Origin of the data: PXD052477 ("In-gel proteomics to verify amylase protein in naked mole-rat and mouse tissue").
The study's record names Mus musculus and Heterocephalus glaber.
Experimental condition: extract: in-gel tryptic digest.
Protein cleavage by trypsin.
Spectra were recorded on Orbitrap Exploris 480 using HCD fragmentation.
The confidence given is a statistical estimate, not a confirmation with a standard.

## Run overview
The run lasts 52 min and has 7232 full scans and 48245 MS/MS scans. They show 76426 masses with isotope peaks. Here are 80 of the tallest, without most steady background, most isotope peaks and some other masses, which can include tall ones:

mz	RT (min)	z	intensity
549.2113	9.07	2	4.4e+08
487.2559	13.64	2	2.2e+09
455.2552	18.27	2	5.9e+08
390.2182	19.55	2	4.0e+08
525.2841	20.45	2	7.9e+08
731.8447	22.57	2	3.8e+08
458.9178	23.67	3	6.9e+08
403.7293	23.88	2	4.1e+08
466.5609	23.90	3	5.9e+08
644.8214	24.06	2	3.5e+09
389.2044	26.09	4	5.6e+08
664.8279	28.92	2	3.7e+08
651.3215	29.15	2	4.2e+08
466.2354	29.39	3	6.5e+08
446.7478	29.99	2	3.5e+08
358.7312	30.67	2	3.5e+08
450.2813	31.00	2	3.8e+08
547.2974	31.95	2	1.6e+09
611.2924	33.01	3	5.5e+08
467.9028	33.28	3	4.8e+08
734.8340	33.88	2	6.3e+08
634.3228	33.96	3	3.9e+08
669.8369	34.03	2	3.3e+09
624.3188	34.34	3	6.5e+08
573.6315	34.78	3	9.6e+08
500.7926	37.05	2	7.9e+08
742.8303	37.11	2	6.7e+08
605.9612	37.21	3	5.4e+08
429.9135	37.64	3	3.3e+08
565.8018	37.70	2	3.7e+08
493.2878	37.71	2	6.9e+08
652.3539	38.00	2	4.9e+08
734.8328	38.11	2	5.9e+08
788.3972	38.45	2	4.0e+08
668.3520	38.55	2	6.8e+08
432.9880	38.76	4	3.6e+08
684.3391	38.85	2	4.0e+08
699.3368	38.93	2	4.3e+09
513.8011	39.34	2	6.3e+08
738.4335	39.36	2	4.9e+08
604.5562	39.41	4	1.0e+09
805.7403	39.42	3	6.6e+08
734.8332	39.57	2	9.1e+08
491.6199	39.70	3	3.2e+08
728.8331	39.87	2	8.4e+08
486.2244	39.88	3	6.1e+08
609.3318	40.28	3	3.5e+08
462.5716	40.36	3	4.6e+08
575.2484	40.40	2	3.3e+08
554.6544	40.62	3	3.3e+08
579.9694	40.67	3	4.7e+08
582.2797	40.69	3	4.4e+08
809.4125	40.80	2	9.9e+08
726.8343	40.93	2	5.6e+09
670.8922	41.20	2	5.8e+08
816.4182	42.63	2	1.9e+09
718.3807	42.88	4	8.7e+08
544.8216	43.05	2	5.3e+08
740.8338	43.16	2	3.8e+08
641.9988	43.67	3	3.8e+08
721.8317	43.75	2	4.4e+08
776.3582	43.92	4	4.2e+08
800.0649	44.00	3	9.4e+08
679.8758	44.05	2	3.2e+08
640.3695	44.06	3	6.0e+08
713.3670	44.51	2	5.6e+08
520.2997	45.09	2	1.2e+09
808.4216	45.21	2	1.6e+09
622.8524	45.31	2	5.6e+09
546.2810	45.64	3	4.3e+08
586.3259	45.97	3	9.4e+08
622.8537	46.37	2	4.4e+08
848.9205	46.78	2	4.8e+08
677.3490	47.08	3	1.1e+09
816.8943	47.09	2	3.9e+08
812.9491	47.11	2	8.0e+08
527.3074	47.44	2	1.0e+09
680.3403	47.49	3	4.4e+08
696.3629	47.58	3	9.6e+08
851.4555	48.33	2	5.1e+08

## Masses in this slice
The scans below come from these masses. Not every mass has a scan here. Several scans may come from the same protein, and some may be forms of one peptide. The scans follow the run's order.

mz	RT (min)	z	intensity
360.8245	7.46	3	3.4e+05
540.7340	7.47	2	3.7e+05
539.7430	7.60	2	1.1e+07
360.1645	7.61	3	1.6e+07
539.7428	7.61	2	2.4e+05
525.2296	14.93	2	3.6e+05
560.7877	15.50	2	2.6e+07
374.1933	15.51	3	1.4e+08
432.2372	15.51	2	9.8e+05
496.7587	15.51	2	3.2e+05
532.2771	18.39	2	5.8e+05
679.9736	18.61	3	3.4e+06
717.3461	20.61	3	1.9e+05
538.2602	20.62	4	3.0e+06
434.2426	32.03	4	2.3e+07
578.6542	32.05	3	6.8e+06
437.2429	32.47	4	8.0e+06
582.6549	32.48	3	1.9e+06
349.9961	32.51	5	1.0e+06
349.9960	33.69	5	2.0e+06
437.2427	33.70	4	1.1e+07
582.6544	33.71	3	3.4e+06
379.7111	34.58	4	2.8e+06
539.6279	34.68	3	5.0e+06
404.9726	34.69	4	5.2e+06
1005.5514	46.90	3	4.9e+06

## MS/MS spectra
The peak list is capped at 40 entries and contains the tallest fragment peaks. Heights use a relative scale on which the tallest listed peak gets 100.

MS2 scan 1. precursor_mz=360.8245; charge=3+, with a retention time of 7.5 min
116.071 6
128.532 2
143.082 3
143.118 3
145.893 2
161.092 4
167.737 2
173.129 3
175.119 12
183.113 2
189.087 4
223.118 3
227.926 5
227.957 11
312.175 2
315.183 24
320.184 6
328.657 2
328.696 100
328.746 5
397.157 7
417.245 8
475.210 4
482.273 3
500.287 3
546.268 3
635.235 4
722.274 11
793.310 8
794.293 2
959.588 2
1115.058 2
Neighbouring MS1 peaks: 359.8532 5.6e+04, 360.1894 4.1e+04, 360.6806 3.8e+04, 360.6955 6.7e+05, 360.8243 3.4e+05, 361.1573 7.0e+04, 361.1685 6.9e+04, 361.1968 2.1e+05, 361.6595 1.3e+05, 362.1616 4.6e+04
Best hit: STVASC(cam)M(diox)HR
ID confidence: 90%
Alternative assignments: none found
Source protein: Calcium/calmodulin-dependent protein kinase type II subunit alpha (Camk2a, P11798, Mus musculus)
Ions assigned:
116.071 6 ?
128.532 2 ?
143.082 3 ?
143.118 3 ?
145.893 2 ?
161.092 4 a2+
167.737 2 ?
173.129 3 ?
175.119 12 y1+
183.113 2 ?
189.087 4 b2+
223.118 3 ?
227.926 5 ?
227.957 11 ?
312.175 2 y2+
315.183 24 ?
320.184 6 ?
328.657 2 ?
328.696 100 ?
328.746 5 ?
397.157 7 y6++
417.245 8 ?
475.210 4 y3+
482.273 3 ?
500.287 3 ?
546.268 3 ?
635.235 4 y4+
722.274 11 y5+
793.310 8 y6+
794.293 2 ?
959.588 2 ?
1115.058 2 ?

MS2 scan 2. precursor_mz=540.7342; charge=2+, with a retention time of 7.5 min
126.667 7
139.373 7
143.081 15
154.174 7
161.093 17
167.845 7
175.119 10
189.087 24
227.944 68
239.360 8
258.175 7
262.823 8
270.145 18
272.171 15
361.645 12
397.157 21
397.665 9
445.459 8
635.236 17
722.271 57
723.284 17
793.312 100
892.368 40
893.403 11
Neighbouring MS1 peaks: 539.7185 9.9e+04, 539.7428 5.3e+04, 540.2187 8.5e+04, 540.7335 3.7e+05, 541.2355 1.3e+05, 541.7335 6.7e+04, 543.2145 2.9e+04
The same neutral mass as scan 1, at another charge and at about the same time. A modification may sit on another residue here, which would move the fragments between the two sites. The peaks in common include scan 1's b2+, y1+, y4+, y5+, y6+ and y6++.
Best hit: STVASC(cam)M(ox)H(ox)R
ID confidence: 90%
Alternative assignments: none found
Source protein: Calcium/calmodulin-dependent protein kinase type II subunit alpha (Camk2a, P11798, Mus musculus)
Ions assigned:
126.667 7 ?
139.373 7 ?
143.081 15 ?
154.174 7 ?
161.093 17 a2+
167.845 7 ?
175.119 10 y1+
189.087 24 b2+
227.944 68 ?
239.360 8 ?
258.175 7 ?
262.823 8 ?
270.145 18 b3-H2O+
272.171 15 ?
361.645 12 y5++
397.157 21 y6++
397.665 9 ?
445.459 8 ?
635.236 17 y4+
722.271 57 y5+
723.284 17 ?
793.312 100 y6+
892.368 40 y7+
893.403 11 ?

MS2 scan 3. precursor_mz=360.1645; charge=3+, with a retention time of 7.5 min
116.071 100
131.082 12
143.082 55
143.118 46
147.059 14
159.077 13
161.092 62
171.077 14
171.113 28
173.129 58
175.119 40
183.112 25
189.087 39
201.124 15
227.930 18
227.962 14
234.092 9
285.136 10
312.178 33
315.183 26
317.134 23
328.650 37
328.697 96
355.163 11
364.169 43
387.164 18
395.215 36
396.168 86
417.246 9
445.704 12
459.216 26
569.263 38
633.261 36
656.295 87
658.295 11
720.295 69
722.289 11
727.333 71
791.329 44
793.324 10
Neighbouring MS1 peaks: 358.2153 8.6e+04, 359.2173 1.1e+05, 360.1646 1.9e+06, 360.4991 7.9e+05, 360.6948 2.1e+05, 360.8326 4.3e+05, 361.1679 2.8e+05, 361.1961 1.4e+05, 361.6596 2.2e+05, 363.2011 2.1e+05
Compared with scan 2, the neutral mass is about 1.98 Da lighter. The peaks in common include scan 2's b2+ and y1+. Shifted by that mass, divided by the ion's charge: that scan's y4+ to 633.261, y5+ to 720.295, y6+ to 791.329, y6++ to 396.168.
Best hit: STVASC(pam)M(ox)HR
ID confidence: 90%
Alternative assignments: none found
Source protein: Calcium/calmodulin-dependent protein kinase type II subunit alpha (Camk2a, P11798, Mus musculus)
Ions assigned:
116.071 100 ?
131.082 12 ?
143.082 55 ?
143.118 46 ?
147.059 14 ?
159.077 13 ?
161.092 62 a2+
171.077 14 b2-H2O+
171.113 28 ?
173.129 58 ?
175.119 40 y1+
183.112 25 ?
189.087 39 b2+
201.124 15 ?
227.930 18 ?
227.962 14 ?
234.092 9 ?
285.136 10 y4-CH4SO++
312.178 33 y2+
315.183 26 ?
317.134 23 y4++
328.650 37 ?
328.697 96 ?
355.163 11 ?
364.169 43 y6-CH4SO++
387.164 18 y6-H2O++
395.215 36 y3-CH4SO+
396.168 86 y6++
417.246 9 ?
445.704 12 y7++
459.216 26 y3+
569.263 38 y4-CH4SO+
633.261 36 y4+
656.295 87 y5-CH4SO+
658.295 11 ?
720.295 69 y5+
722.289 11 ?
727.333 71 y6-CH4SO+
791.329 44 y6+
793.324 10 ?

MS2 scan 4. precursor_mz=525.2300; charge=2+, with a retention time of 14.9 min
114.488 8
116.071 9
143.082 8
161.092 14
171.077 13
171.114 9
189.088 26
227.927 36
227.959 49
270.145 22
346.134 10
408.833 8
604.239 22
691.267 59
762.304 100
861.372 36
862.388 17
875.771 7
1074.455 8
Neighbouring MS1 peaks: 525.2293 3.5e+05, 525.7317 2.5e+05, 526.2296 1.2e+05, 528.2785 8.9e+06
Best hit: STVASC(cam)MHR(cit)
ID confidence: 50%
Alternative assignments: none found
Source protein: Calcium/calmodulin-dependent protein kinase type II subunit alpha (Camk2a, P11798, Mus musculus), if the peptide is right
Ions assigned:
114.488 8 ?
116.071 9 ?
143.082 8 ?
161.092 14 a2+
171.077 13 b2-H2O+
171.114 9 int VA
189.088 26 b2+
227.927 36 ?
227.959 49 ?
270.145 22 b3-H2O+
346.134 10 y5++
408.833 8 ?
604.239 22 y4+
691.267 59 y5+
762.304 100 y6+
861.372 36 y7+
862.388 17 ?
875.771 7 ?
1074.455 8 ?

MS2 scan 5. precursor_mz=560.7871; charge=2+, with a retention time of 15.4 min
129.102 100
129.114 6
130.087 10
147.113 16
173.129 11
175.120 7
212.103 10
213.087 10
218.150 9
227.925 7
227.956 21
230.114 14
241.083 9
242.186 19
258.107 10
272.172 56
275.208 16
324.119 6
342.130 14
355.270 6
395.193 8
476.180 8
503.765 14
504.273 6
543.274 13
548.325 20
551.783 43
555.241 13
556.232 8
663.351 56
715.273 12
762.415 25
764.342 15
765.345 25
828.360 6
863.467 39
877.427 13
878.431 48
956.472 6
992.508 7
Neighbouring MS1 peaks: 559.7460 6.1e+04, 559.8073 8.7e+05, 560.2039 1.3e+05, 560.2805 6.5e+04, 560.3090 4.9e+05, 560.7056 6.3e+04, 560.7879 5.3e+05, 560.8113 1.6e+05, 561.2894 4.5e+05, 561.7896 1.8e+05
Best hit: QETVDC(cam)LKK
ID confidence: 99%
Alternative assignments: none found
Source protein: Calcium/calmodulin-dependent protein kinase type II subunit alpha (Camk2a, P11798, Mus musculus) (or a close relative)
Ions assigned:
129.102 100 y1-H2O+
129.114 6 ?
130.087 10 y1-NH3+
147.113 16 y1+
173.129 11 ?
175.120 7 ?
212.103 10 ?
213.087 10 ?
218.150 9 ?
227.925 7 ?
227.956 21 ?
230.114 14 a2+
241.083 9 b2-NH3+
242.186 19 int LK
258.107 10 b2+
272.172 56 ?
275.208 16 y2+
324.119 6 ?
342.130 14 b3-NH3+
355.270 6 ?
395.193 8 ?
476.180 8 int TVDC(cam)
503.765 14 ?
504.273 6 ?
543.274 13 ?
548.325 20 y4+
551.783 43 precursor-H2O++
555.241 13 b5-H2O+
556.232 8 ?
663.351 56 y5+
715.273 12 b6-H2O+
762.415 25 y6+
764.342 15 ?
765.345 25 ?
828.360 6 b7-H2O+
863.467 39 y7+
877.427 13 ?
878.431 48 ?
956.472 6 ?
992.508 7 y8+

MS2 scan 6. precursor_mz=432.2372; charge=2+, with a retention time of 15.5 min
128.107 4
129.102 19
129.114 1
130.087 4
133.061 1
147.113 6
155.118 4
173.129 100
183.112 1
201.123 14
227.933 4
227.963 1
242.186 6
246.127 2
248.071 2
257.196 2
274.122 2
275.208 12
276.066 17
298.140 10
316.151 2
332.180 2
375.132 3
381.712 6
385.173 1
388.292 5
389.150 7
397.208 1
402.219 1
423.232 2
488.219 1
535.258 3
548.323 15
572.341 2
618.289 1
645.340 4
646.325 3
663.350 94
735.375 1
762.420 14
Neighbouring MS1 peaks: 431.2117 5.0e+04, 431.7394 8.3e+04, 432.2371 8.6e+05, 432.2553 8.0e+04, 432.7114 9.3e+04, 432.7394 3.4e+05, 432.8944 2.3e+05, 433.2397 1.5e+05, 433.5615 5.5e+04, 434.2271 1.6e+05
Compared with scan 5, the neutral mass is about 257.10 Da lighter. The two peak together, so the shorter may have broken off the longer in the ion source. Shared peaks include that scan's y1+, y2+, y4+, y5+ and y6+.
Best hit: TVDC(cam)LKK
ID confidence: 99%
Alternative assignments: none found
Source protein: Calcium/calmodulin-dependent protein kinase type II subunit alpha (Camk2a, P11798, Mus musculus) (or a close relative)
Ions assigned:
128.107 4 ?
129.102 19 y1-H2O+
129.114 1 ?
130.087 4 y1-NH3+
133.061 1 ?
147.113 6 y1+
155.118 4 ?
173.129 100 a2+
183.112 1 b2-H2O+
201.123 14 b2+
227.933 4 ?
227.963 1 ?
242.186 6 int LK
246.127 2 int C(cam)L-CO
248.071 2 int DC(cam)-CO
257.196 2 y2-H2O+
274.122 2 int C(cam)L
275.208 12 y2+
276.066 17 int DC(cam)
298.140 10 b3-H2O+
316.151 2 b3+
332.180 2 y5++
375.132 3 int VDC(cam)
381.712 6 y6++
385.173 1 ?
388.292 5 y3+
389.150 7 int DC(cam)L
397.208 1 ?
402.219 1 int C(cam)LK
423.232 2 precursor-H2O++
488.219 1 int VDC(cam)L
535.258 3 ?
548.323 15 y4+
572.341 2 ?
618.289 1 ?
645.340 4 y5-H2O+
646.325 3 y5-NH3+
663.350 94 y5+
735.375 1 ?
762.420 14 y6+

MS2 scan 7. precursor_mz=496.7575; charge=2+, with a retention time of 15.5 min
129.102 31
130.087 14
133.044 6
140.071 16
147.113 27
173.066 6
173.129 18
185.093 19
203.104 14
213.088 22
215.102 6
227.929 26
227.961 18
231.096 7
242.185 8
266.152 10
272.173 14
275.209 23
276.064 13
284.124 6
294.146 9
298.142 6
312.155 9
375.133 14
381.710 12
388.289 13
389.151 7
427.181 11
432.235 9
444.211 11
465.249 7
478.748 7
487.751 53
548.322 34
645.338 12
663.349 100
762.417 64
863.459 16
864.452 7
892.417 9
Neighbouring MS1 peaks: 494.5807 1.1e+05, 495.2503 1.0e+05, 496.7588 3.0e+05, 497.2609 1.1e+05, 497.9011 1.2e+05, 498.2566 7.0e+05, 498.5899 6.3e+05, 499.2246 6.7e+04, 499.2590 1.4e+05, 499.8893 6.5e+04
Against scan 5, this peptide measures about 128.06 Da lighter. The two peak together, so the shorter may have broken off the longer in the ion source. Recurring here: scan 5's y1+, y2+, y4+, y5+, y6+ and y7+.
Best hit: ETVDC(cam)LKK
ID confidence: 99%
Alternative assignments: none found
Source protein: Calcium/calmodulin-dependent protein kinase type II subunit alpha (Camk2a, P11798, Mus musculus) (or a close relative)
Ions assigned:
129.102 31 y1-H2O+
130.087 14 y1-NH3+
133.044 6 immonium C(cam)
140.071 16 ?
147.113 27 y1+
173.066 6 ?
173.129 18 ?
185.093 19 ?
203.104 14 a2+
213.088 22 b2-H2O+
215.102 6 int VD
227.929 26 ?
227.961 18 ?
231.096 7 b2+
242.185 8 int LK
266.152 10 y4-NH3++
272.173 14 ?
275.209 23 y2+
276.064 13 int DC(cam)
284.124 6 ?
294.146 9 ?
298.142 6 ?
312.155 9 b3-H2O+
375.133 14 int VDC(cam)
381.710 12 y6++
388.289 13 y3+
389.151 7 int DC(cam)L
427.181 11 b4-H2O+
432.235 9 y7++
444.211 11 ?
465.249 7 ?
478.748 7 ?
487.751 53 precursor-H2O++
548.322 34 y4+
645.338 12 y5-H2O+
663.349 100 y5+
762.417 64 y6+
863.459 16 y7+
864.452 7 ?
892.417 9 ?

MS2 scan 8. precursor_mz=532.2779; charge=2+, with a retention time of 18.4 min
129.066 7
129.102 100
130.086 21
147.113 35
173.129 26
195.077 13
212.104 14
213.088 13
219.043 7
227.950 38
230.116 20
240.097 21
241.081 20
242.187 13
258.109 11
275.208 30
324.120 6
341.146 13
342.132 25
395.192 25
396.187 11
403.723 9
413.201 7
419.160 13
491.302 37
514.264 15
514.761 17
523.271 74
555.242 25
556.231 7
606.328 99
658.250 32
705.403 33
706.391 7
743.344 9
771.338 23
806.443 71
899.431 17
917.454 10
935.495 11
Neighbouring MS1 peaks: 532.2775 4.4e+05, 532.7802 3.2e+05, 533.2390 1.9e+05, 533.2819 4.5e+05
Against scan 5, the neutral mass is about 57.02 Da lighter. The peaks in common include scan 5's b2+, y1+ and y2+. Moved by the same mass: that scan's y4+ to 491.302, y5+ to 606.328, y6+ to 705.403, y7+ to 806.443, y8+ to 935.495.
Best hit: QETVDCLKK
ID confidence: 99%
Alternative assignments: none found
Source protein: Calcium/calmodulin-dependent protein kinase type II subunit alpha (Camk2a, P11798, Mus musculus) (or a close relative)
Ions assigned:
129.066 7 ?
129.102 100 y1-H2O+
130.086 21 y1-NH3+
147.113 35 y1+
173.129 26 ?
195.077 13 ?
212.104 14 ?
213.088 13 ?
219.043 7 int DC
227.950 38 ?
230.116 20 a2+
240.097 21 b2-H2O+
241.081 20 b2-NH3+
242.187 13 int LK
258.109 11 b2+
275.208 30 y2+
324.120 6 ?
341.146 13 b3-H2O+
342.132 25 b3-NH3+
395.192 25 ?
396.187 11 ?
403.723 9 y7++
413.201 7 ?
419.160 13 int TVDC
491.302 37 y4+
514.264 15 ?
514.761 17 ?
523.271 74 precursor-H2O++
555.242 25 b5-H2O+
556.231 7 b5-NH3+
606.328 99 y5+
658.250 32 b6-H2O+
705.403 33 y6+
706.391 7 ?
743.344 9 ?
771.338 23 b7-H2O+
806.443 71 y7+
899.431 17 b8-H2O+
917.454 10 b8+
935.495 11 y8+

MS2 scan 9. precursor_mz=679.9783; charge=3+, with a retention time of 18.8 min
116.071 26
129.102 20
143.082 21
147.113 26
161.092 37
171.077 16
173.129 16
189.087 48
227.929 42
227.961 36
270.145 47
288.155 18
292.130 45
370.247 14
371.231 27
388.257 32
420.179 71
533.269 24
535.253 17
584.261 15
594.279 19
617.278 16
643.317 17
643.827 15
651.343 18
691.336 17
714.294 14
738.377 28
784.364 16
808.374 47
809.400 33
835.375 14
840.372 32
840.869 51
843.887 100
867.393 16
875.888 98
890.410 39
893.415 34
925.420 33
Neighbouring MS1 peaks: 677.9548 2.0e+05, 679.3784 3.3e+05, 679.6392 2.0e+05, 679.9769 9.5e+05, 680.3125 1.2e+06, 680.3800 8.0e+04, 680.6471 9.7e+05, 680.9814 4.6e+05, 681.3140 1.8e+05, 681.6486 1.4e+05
Against scan 2, the neutral mass is about 957.46 Da heavier. The peaks in common include scan 2's b2+. Shifted by that mass, divided by the ion's charge: scan 2's y5++ to 840.372 (y13++ here), y6++ to 875.888 (y14++ here).
Best hit: STVASC(cam)M(ox)HRQETVDC(cam)LK
ID confidence: 90%
Alternative assignments: none found
Source protein: Calcium/calmodulin-dependent protein kinase type II subunit alpha (Camk2a, P11798, Mus musculus)
Ions assigned:
116.071 26 ?
129.102 20 y1-H2O+
143.082 21 ?
147.113 26 y1+
161.092 37 a2+
171.077 16 b2-H2O+
173.129 16 ?
189.087 48 b2+
227.929 42 ?
227.961 36 ?
270.145 47 b3-H2O+
288.155 18 b3+
292.130 45 ?
370.247 14 ?
371.231 27 ?
388.257 32 ?
420.179 71 ?
533.269 24 ?
535.253 17 y4+
584.261 15 y14+++
594.279 19 ?
617.278 16 ?
643.317 17 y10++
643.827 15 ?
651.343 18 ?
691.336 17 ?
714.294 14 ?
738.377 28 ?
784.364 16 ?
808.374 47 y13-CH4SO++
809.400 33 ?
835.375 14 ?
840.372 32 y13++
840.869 51 y13++ 13C
843.887 100 y14-CH4SO++
867.393 16 ?
875.888 98 y14++
890.410 39 ?
893.415 34 ?
925.420 33 y15++

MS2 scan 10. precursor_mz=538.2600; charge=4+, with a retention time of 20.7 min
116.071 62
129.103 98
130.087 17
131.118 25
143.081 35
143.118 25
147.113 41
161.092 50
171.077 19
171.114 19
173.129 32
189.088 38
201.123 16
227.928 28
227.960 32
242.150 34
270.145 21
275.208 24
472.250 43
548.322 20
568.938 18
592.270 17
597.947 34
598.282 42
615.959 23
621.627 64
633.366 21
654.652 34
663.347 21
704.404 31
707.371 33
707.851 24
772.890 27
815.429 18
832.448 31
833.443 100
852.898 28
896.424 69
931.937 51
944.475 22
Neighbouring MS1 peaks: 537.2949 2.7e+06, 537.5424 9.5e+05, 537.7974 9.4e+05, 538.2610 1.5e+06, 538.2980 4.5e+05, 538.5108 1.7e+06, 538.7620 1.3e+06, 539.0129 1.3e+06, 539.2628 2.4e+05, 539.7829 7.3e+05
Compared with scan 5, the neutral mass is about 1029.45 Da heavier. The peaks in common include scan 5's y1+, y2+, y4+ and y5+.
Best hit: STVASC(cam)MHRQETVDC(cam)LKK
ID confidence: 99%
Alternative assignments: none found
Source protein: Calcium/calmodulin-dependent protein kinase type II subunit alpha (Camk2a, P11798, Mus musculus)
Ions assigned:
116.071 62 ?
129.103 98 y1-H2O+
130.087 17 y1-NH3+
131.118 25 ?
143.081 35 ?
143.118 25 int VA-CO
147.113 41 y1+
161.092 50 a2+
171.077 19 b2-H2O+
171.114 19 int VA
173.129 32 int TV-CO
189.088 38 b2+
201.123 16 int TV
227.928 28 ?
227.960 32 ?
242.150 34 ?
270.145 21 b3-H2O+
275.208 24 y2+
472.250 43 ?
548.322 20 y4+
568.938 18 y13+++
592.270 17 ?
597.947 34 y14+++
598.282 42 y14+++ 13C
615.959 23 ?
621.627 64 y15+++
633.366 21 ?
654.652 34 y16+++
663.347 21 y5+
704.404 31 ?
707.371 33 y11++
707.851 24 ?
772.890 27 y12++
815.429 18 ?
832.448 31 ?
833.443 100 ?
852.898 28 y13++
896.424 69 y14++
931.937 51 y15++
944.475 22 ?

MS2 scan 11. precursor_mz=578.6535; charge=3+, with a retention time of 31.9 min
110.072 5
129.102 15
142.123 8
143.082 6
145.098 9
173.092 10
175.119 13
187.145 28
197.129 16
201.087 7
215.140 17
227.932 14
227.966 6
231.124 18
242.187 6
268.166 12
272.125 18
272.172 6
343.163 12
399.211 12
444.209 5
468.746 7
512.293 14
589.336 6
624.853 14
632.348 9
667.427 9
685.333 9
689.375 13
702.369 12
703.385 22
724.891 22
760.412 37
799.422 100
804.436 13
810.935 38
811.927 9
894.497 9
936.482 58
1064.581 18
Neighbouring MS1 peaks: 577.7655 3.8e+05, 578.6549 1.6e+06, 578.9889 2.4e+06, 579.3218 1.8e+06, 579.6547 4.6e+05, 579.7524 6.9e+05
Best hit: ITAAEALKHPW(kyn)ISHR
ID confidence: 90%
Alternative assignments: none found
Source protein: Calcium/calmodulin-dependent protein kinase type II subunit alpha (Camk2a, P11798, Mus musculus)
Ions assigned:
110.072 5 immonium H
129.102 15 ?
142.123 8 ?
143.082 6 int AA
145.098 9 int TA-CO
173.092 10 int TA
175.119 13 y1+
187.145 28 a2+
197.129 16 b2-H2O+
201.087 7 int AE
215.140 17 b2+
227.932 14 ?
227.966 6 ?
231.124 18 ?
242.187 6 int LK
268.166 12 b3-H2O+
272.125 18 int AAE
272.172 6 ?
343.163 12 int AAEA
399.211 12 y3+
444.209 5 ?
468.746 7 y7++
512.293 14 y4+
589.336 6 y9++
624.853 14 y10++
632.348 9 ?
667.427 9 ?
685.333 9 ?
689.375 13 y11++
702.369 12 y5+
703.385 22 b13-NH3++
724.891 22 y12++
760.412 37 y13++
799.422 100 y6+
804.436 13 ?
810.935 38 y14++
811.927 9 ?
894.497 9 ?
936.482 58 y7+
1064.581 18 y8+

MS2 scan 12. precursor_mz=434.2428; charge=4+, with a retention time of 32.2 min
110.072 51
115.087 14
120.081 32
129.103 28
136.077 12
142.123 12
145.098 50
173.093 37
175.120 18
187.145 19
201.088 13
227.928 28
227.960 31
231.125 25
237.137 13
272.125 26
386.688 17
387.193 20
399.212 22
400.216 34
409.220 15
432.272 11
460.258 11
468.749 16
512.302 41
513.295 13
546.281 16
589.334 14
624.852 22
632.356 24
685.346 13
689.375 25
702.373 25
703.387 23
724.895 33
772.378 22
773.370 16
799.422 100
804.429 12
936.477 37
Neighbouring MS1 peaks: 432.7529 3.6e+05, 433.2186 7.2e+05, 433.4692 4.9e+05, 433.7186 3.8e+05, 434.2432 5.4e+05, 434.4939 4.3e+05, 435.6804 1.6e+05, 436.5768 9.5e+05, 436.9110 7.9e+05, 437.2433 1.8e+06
The same neutral mass as scan 11, at another charge and at about the same time. Shared peaks include scan 11's y5+, y6+, y7+, y7++, y9++, y10++, y11++ and y12++.
Best hit: ITAAEALKHPW(kyn)ISHR
ID confidence: 90%
Alternative assignments: none found
Source protein: Calcium/calmodulin-dependent protein kinase type II subunit alpha (Camk2a, P11798, Mus musculus)
Ions assigned:
110.072 51 immonium H
115.087 14 ?
120.081 32 ?
129.103 28 ?
136.077 12 ?
142.123 12 ?
145.098 50 int TA-CO
173.093 37 int TA
175.120 18 y1+
187.145 19 a2+
201.088 13 int AE
227.928 28 ?
227.960 31 ?
231.125 25 ?
237.137 13 ?
272.125 26 int AAE
386.688 17 ?
387.193 20 ?
399.212 22 y3+
400.216 34 y6++
409.220 15 ?
432.272 11 ?
460.258 11 ?
468.749 16 y7++
512.302 41 y4+
513.295 13 ?
546.281 16 ?
589.334 14 y9++
624.852 22 y10++
632.356 24 ?
685.346 13 y5-NH3+
689.375 25 y11++
702.373 25 y5+
703.387 23 b13-NH3++
724.895 33 y12++
772.378 22 ?
773.370 16 ?
799.422 100 y6+
804.429 12 ?
936.477 37 y7+

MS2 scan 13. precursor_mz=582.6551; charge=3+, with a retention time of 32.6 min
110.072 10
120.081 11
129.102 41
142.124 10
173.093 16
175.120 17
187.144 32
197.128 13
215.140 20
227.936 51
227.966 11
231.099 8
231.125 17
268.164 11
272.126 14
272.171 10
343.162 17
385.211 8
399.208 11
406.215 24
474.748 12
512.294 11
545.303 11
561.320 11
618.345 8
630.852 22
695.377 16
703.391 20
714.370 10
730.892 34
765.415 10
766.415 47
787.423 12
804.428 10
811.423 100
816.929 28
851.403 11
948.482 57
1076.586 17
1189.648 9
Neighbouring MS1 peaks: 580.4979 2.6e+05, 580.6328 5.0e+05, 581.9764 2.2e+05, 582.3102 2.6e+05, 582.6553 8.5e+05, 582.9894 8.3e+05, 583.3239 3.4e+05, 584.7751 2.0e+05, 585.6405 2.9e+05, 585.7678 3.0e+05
Compared with scan 12, this peptide measures about 12.00 Da heavier. Recurring here: that scan's y1+, y3+ and y4+. Moved by the same mass, divided by the ion's charge: that scan's y5+ to 714.370, y6+ to 811.423, y6++ to 406.215, y7+ to 948.482, y7++ to 474.748.
Best hit: ITAAEALKHPW(ox)ISHR
ID confidence: 90%
Alternative assignments: none found
Source protein: Calcium/calmodulin-dependent protein kinase type II subunit alpha (Camk2a, P11798, Mus musculus)
Ions assigned:
110.072 10 immonium H
120.081 11 ?
129.102 41 ?
142.124 10 ?
173.093 16 int TA
175.120 17 y1+
187.144 32 a2+
197.128 13 b2-H2O+
215.140 20 b2+
227.936 51 ?
227.966 11 ?
231.099 8 ?
231.125 17 ?
268.164 11 b3-H2O+
272.126 14 int AAE
272.171 10 ?
343.162 17 int AAEA
385.211 8 int AEAL
399.208 11 y3+
406.215 24 y6++
474.748 12 y7++
512.294 11 y4+
545.303 11 ?
561.320 11 ?
618.345 8 ?
630.852 22 y10++
695.377 16 y11++
703.391 20 ?
714.370 10 y5+
730.892 34 y12++
765.415 10 ?
766.415 47 y13++
787.423 12 ?
804.428 10 ?
811.423 100 y6+
816.929 28 y14++
851.403 11 ?
948.482 57 y7+
1076.586 17 y8+
1189.648 9 y9+

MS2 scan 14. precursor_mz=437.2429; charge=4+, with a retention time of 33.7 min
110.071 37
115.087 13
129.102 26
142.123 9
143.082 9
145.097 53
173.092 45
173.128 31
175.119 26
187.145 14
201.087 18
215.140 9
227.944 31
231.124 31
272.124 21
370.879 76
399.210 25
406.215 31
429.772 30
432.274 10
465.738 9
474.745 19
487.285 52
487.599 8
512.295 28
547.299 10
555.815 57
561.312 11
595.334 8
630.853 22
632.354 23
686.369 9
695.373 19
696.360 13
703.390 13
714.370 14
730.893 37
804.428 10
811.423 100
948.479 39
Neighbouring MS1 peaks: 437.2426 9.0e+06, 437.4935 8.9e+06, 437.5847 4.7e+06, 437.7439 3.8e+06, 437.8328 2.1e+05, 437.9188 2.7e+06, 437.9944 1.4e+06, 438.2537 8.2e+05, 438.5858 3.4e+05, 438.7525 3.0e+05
Same neutral mass as scan 13, at another charge. Shared peaks include that scan's y5+, y6+, y6++, y7+, y7++, y10++, y11++ and y12++.
Best hit: ITAAEALKHPW(ox)ISHR
ID confidence: 90%
Alternative assignments: none found
Source protein: Calcium/calmodulin-dependent protein kinase type II subunit alpha (Camk2a, P11798, Mus musculus)
Ions assigned:
110.071 37 immonium H
115.087 13 int AA-CO
129.102 26 ?
142.123 9 ?
143.082 9 int AA
145.097 53 int TA-CO
173.092 45 int TA
173.128 31 ?
175.119 26 y1+
187.145 14 a2+
201.087 18 int AE
215.140 9 b2+
227.944 31 ?
231.124 31 ?
272.124 21 int AAE
370.879 76 ?
399.210 25 y3+
406.215 31 y6++
429.772 30 ?
432.274 10 ?
465.738 9 y7-H2O++
474.745 19 y7++
487.285 52 ?
487.599 8 y12+++
512.295 28 y4+
547.299 10 ?
555.815 57 ?
561.312 11 ?
595.334 8 y9++
630.853 22 y10++
632.354 23 ?
686.369 9 y11-H2O++
695.373 19 y11++
696.360 13 y5-H2O+
703.390 13 ?
714.370 14 y5+
730.893 37 y12++
804.428 10 ?
811.423 100 y6+
948.479 39 y7+

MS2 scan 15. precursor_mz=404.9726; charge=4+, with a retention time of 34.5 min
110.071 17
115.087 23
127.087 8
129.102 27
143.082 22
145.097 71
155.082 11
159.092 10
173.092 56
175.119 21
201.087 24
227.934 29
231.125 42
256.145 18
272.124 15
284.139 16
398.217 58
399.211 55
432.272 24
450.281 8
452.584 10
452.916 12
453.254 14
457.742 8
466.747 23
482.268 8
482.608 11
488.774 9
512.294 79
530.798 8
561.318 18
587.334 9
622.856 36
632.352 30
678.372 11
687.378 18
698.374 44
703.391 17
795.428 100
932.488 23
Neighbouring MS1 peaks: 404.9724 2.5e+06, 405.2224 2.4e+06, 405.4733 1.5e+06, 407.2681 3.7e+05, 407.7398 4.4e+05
Relative to scan 11, this peptide measures about 117.08 Da lighter. The peaks in common include scan 11's y1+, y3+ and y4+. Moved by the same mass, divided by the ion's charge: that scan's y9++ to 530.798 (y8++ here).
Best hit: TAAEALKHPWISHR
ID confidence: 99%
Alternative assignments: none found
Source protein: Calcium/calmodulin-dependent protein kinase type II subunit alpha (Camk2a, P11798, Mus musculus)
Ions assigned:
110.071 17 immonium H
115.087 23 int AA-CO
127.087 8 ?
129.102 27 ?
143.082 22 int AA
145.097 71 a2+
155.082 11 b2-H2O+
159.092 10 immonium W
173.092 56 b2+
175.119 21 y1+
201.087 24 int AE
227.934 29 ?
231.125 42 ?
256.145 18 int PW-CO
272.124 15 int AAE
284.139 16 int PW
398.217 58 y6++
399.211 55 y3+
432.272 24 ?
450.281 8 int ALKH
452.584 10 ?
452.916 12 ?
453.254 14 ?
457.742 8 y7-H2O++
466.747 23 y7++
482.268 8 y12+++
482.608 11 ?
488.774 9 ?
512.294 79 y4+
530.798 8 y8++
561.318 18 ?
587.334 9 y9++
622.856 36 y10++
632.352 30 ?
678.372 11 y11-H2O++
687.378 18 y11++
698.374 44 y5+
703.391 17 ?
795.428 100 y6+
932.488 23 y7+

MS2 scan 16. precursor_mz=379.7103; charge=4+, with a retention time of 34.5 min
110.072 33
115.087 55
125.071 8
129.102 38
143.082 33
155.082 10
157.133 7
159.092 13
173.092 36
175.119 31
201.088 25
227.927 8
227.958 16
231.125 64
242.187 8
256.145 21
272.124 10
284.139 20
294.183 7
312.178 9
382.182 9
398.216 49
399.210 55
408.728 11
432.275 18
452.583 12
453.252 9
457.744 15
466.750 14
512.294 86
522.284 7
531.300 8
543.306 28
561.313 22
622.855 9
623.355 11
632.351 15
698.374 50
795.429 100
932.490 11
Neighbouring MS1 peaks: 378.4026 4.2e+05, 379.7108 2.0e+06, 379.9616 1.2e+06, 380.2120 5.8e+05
Relative to scan 15, this peptide measures about 101.05 Da lighter. Shared peaks include scan 15's y3+, y4+, y5+, y6+, y6++, y7+, y7++ and y10++.
Best hit: AAEALKHPWISHR
ID confidence: 99%
Alternative assignments: none found
Source protein: Calcium/calmodulin-dependent protein kinase type II subunit alpha (Camk2a, P11798, Mus musculus)
Ions assigned:
110.072 33 immonium H
115.087 55 a2+
125.071 8 b2-H2O+
129.102 38 ?
143.082 33 b2+
155.082 10 ?
157.133 7 ?
159.092 13 immonium W
173.092 36 int AE-CO
175.119 31 y1+
201.088 25 int AE
227.927 8 ?
227.958 16 ?
231.125 64 ?
242.187 8 int LK
256.145 21 int PW-CO
272.124 10 b3+
284.139 20 int PW
294.183 7 ?
312.178 9 y2+
382.182 9 y3-NH3+
398.216 49 y6++
399.210 55 y3+
408.728 11 ?
432.275 18 ?
452.583 12 ?
453.252 9 ?
457.744 15 y7-H2O++
466.750 14 y7++
512.294 86 y4+
522.284 7 y8-NH3++
531.300 8 ?
543.306 28 ?
561.313 22 ?
622.855 9 y10++
623.355 11 y10++ 13C
632.351 15 ?
698.374 50 y5+
795.429 100 y6+
932.490 11 y7+

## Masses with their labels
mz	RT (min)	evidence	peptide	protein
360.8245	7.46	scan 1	STVASC(cam)M(diox)HR	Camk2a
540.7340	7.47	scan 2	STVASC(cam)M(ox)H(ox)R	Camk2a
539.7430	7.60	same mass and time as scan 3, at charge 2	STVASC(pam)M(ox)HR	Camk2a
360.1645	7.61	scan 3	STVASC(pam)M(ox)HR	Camk2a
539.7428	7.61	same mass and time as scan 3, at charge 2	STVASC(pam)M(ox)HR	Camk2a
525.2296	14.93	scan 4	STVASC(cam)MHR(cit) (only a guess)	Camk2a, if the peptide is right
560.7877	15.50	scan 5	QETVDC(cam)LKK	Camk2a (or a close relative)
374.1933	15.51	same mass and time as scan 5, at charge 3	QETVDC(cam)LKK	Camk2a (or a close relative)
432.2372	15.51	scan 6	TVDC(cam)LKK	Camk2a (or a close relative)
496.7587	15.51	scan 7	ETVDC(cam)LKK	Camk2a (or a close relative)
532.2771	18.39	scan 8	QETVDCLKK	Camk2a (or a close relative)
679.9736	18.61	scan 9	STVASC(cam)M(ox)HRQETVDC(cam)LK	Camk2a
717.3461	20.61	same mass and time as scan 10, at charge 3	STVASC(cam)MHRQETVDC(cam)LKK	Camk2a
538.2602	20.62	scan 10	STVASC(cam)MHRQETVDC(cam)LKK	Camk2a
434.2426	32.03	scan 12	ITAAEALKHPW(kyn)ISHR	Camk2a
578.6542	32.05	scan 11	ITAAEALKHPW(kyn)ISHR	Camk2a
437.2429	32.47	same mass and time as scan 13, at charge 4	ITAAEALKHPW(ox)ISHR	Camk2a
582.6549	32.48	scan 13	ITAAEALKHPW(ox)ISHR	Camk2a
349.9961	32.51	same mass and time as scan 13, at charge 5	ITAAEALKHPW(ox)ISHR	Camk2a
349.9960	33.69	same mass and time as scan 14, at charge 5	ITAAEALKHPW(ox)ISHR	Camk2a
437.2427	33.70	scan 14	ITAAEALKHPW(ox)ISHR	Camk2a
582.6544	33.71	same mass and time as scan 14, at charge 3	ITAAEALKHPW(ox)ISHR	Camk2a
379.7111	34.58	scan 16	AAEALKHPWISHR	Camk2a
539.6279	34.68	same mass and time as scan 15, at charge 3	TAAEALKHPWISHR	Camk2a
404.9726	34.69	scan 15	TAAEALKHPWISHR	Camk2a
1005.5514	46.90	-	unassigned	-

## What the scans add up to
- Scans 1, 2, 3, 5, 6, 7, 8, 9, 10, 11, 12, 13, 14, 15 and 16: 9 peptides of Calcium/calmodulin-dependent protein kinase type II subunit alpha (Camk2a, P11798, Mus musculus). These scans cover residues 260-292 of its 478 residues. 3 of the peptides could also come from a close relative. Scan 4 may belong here too.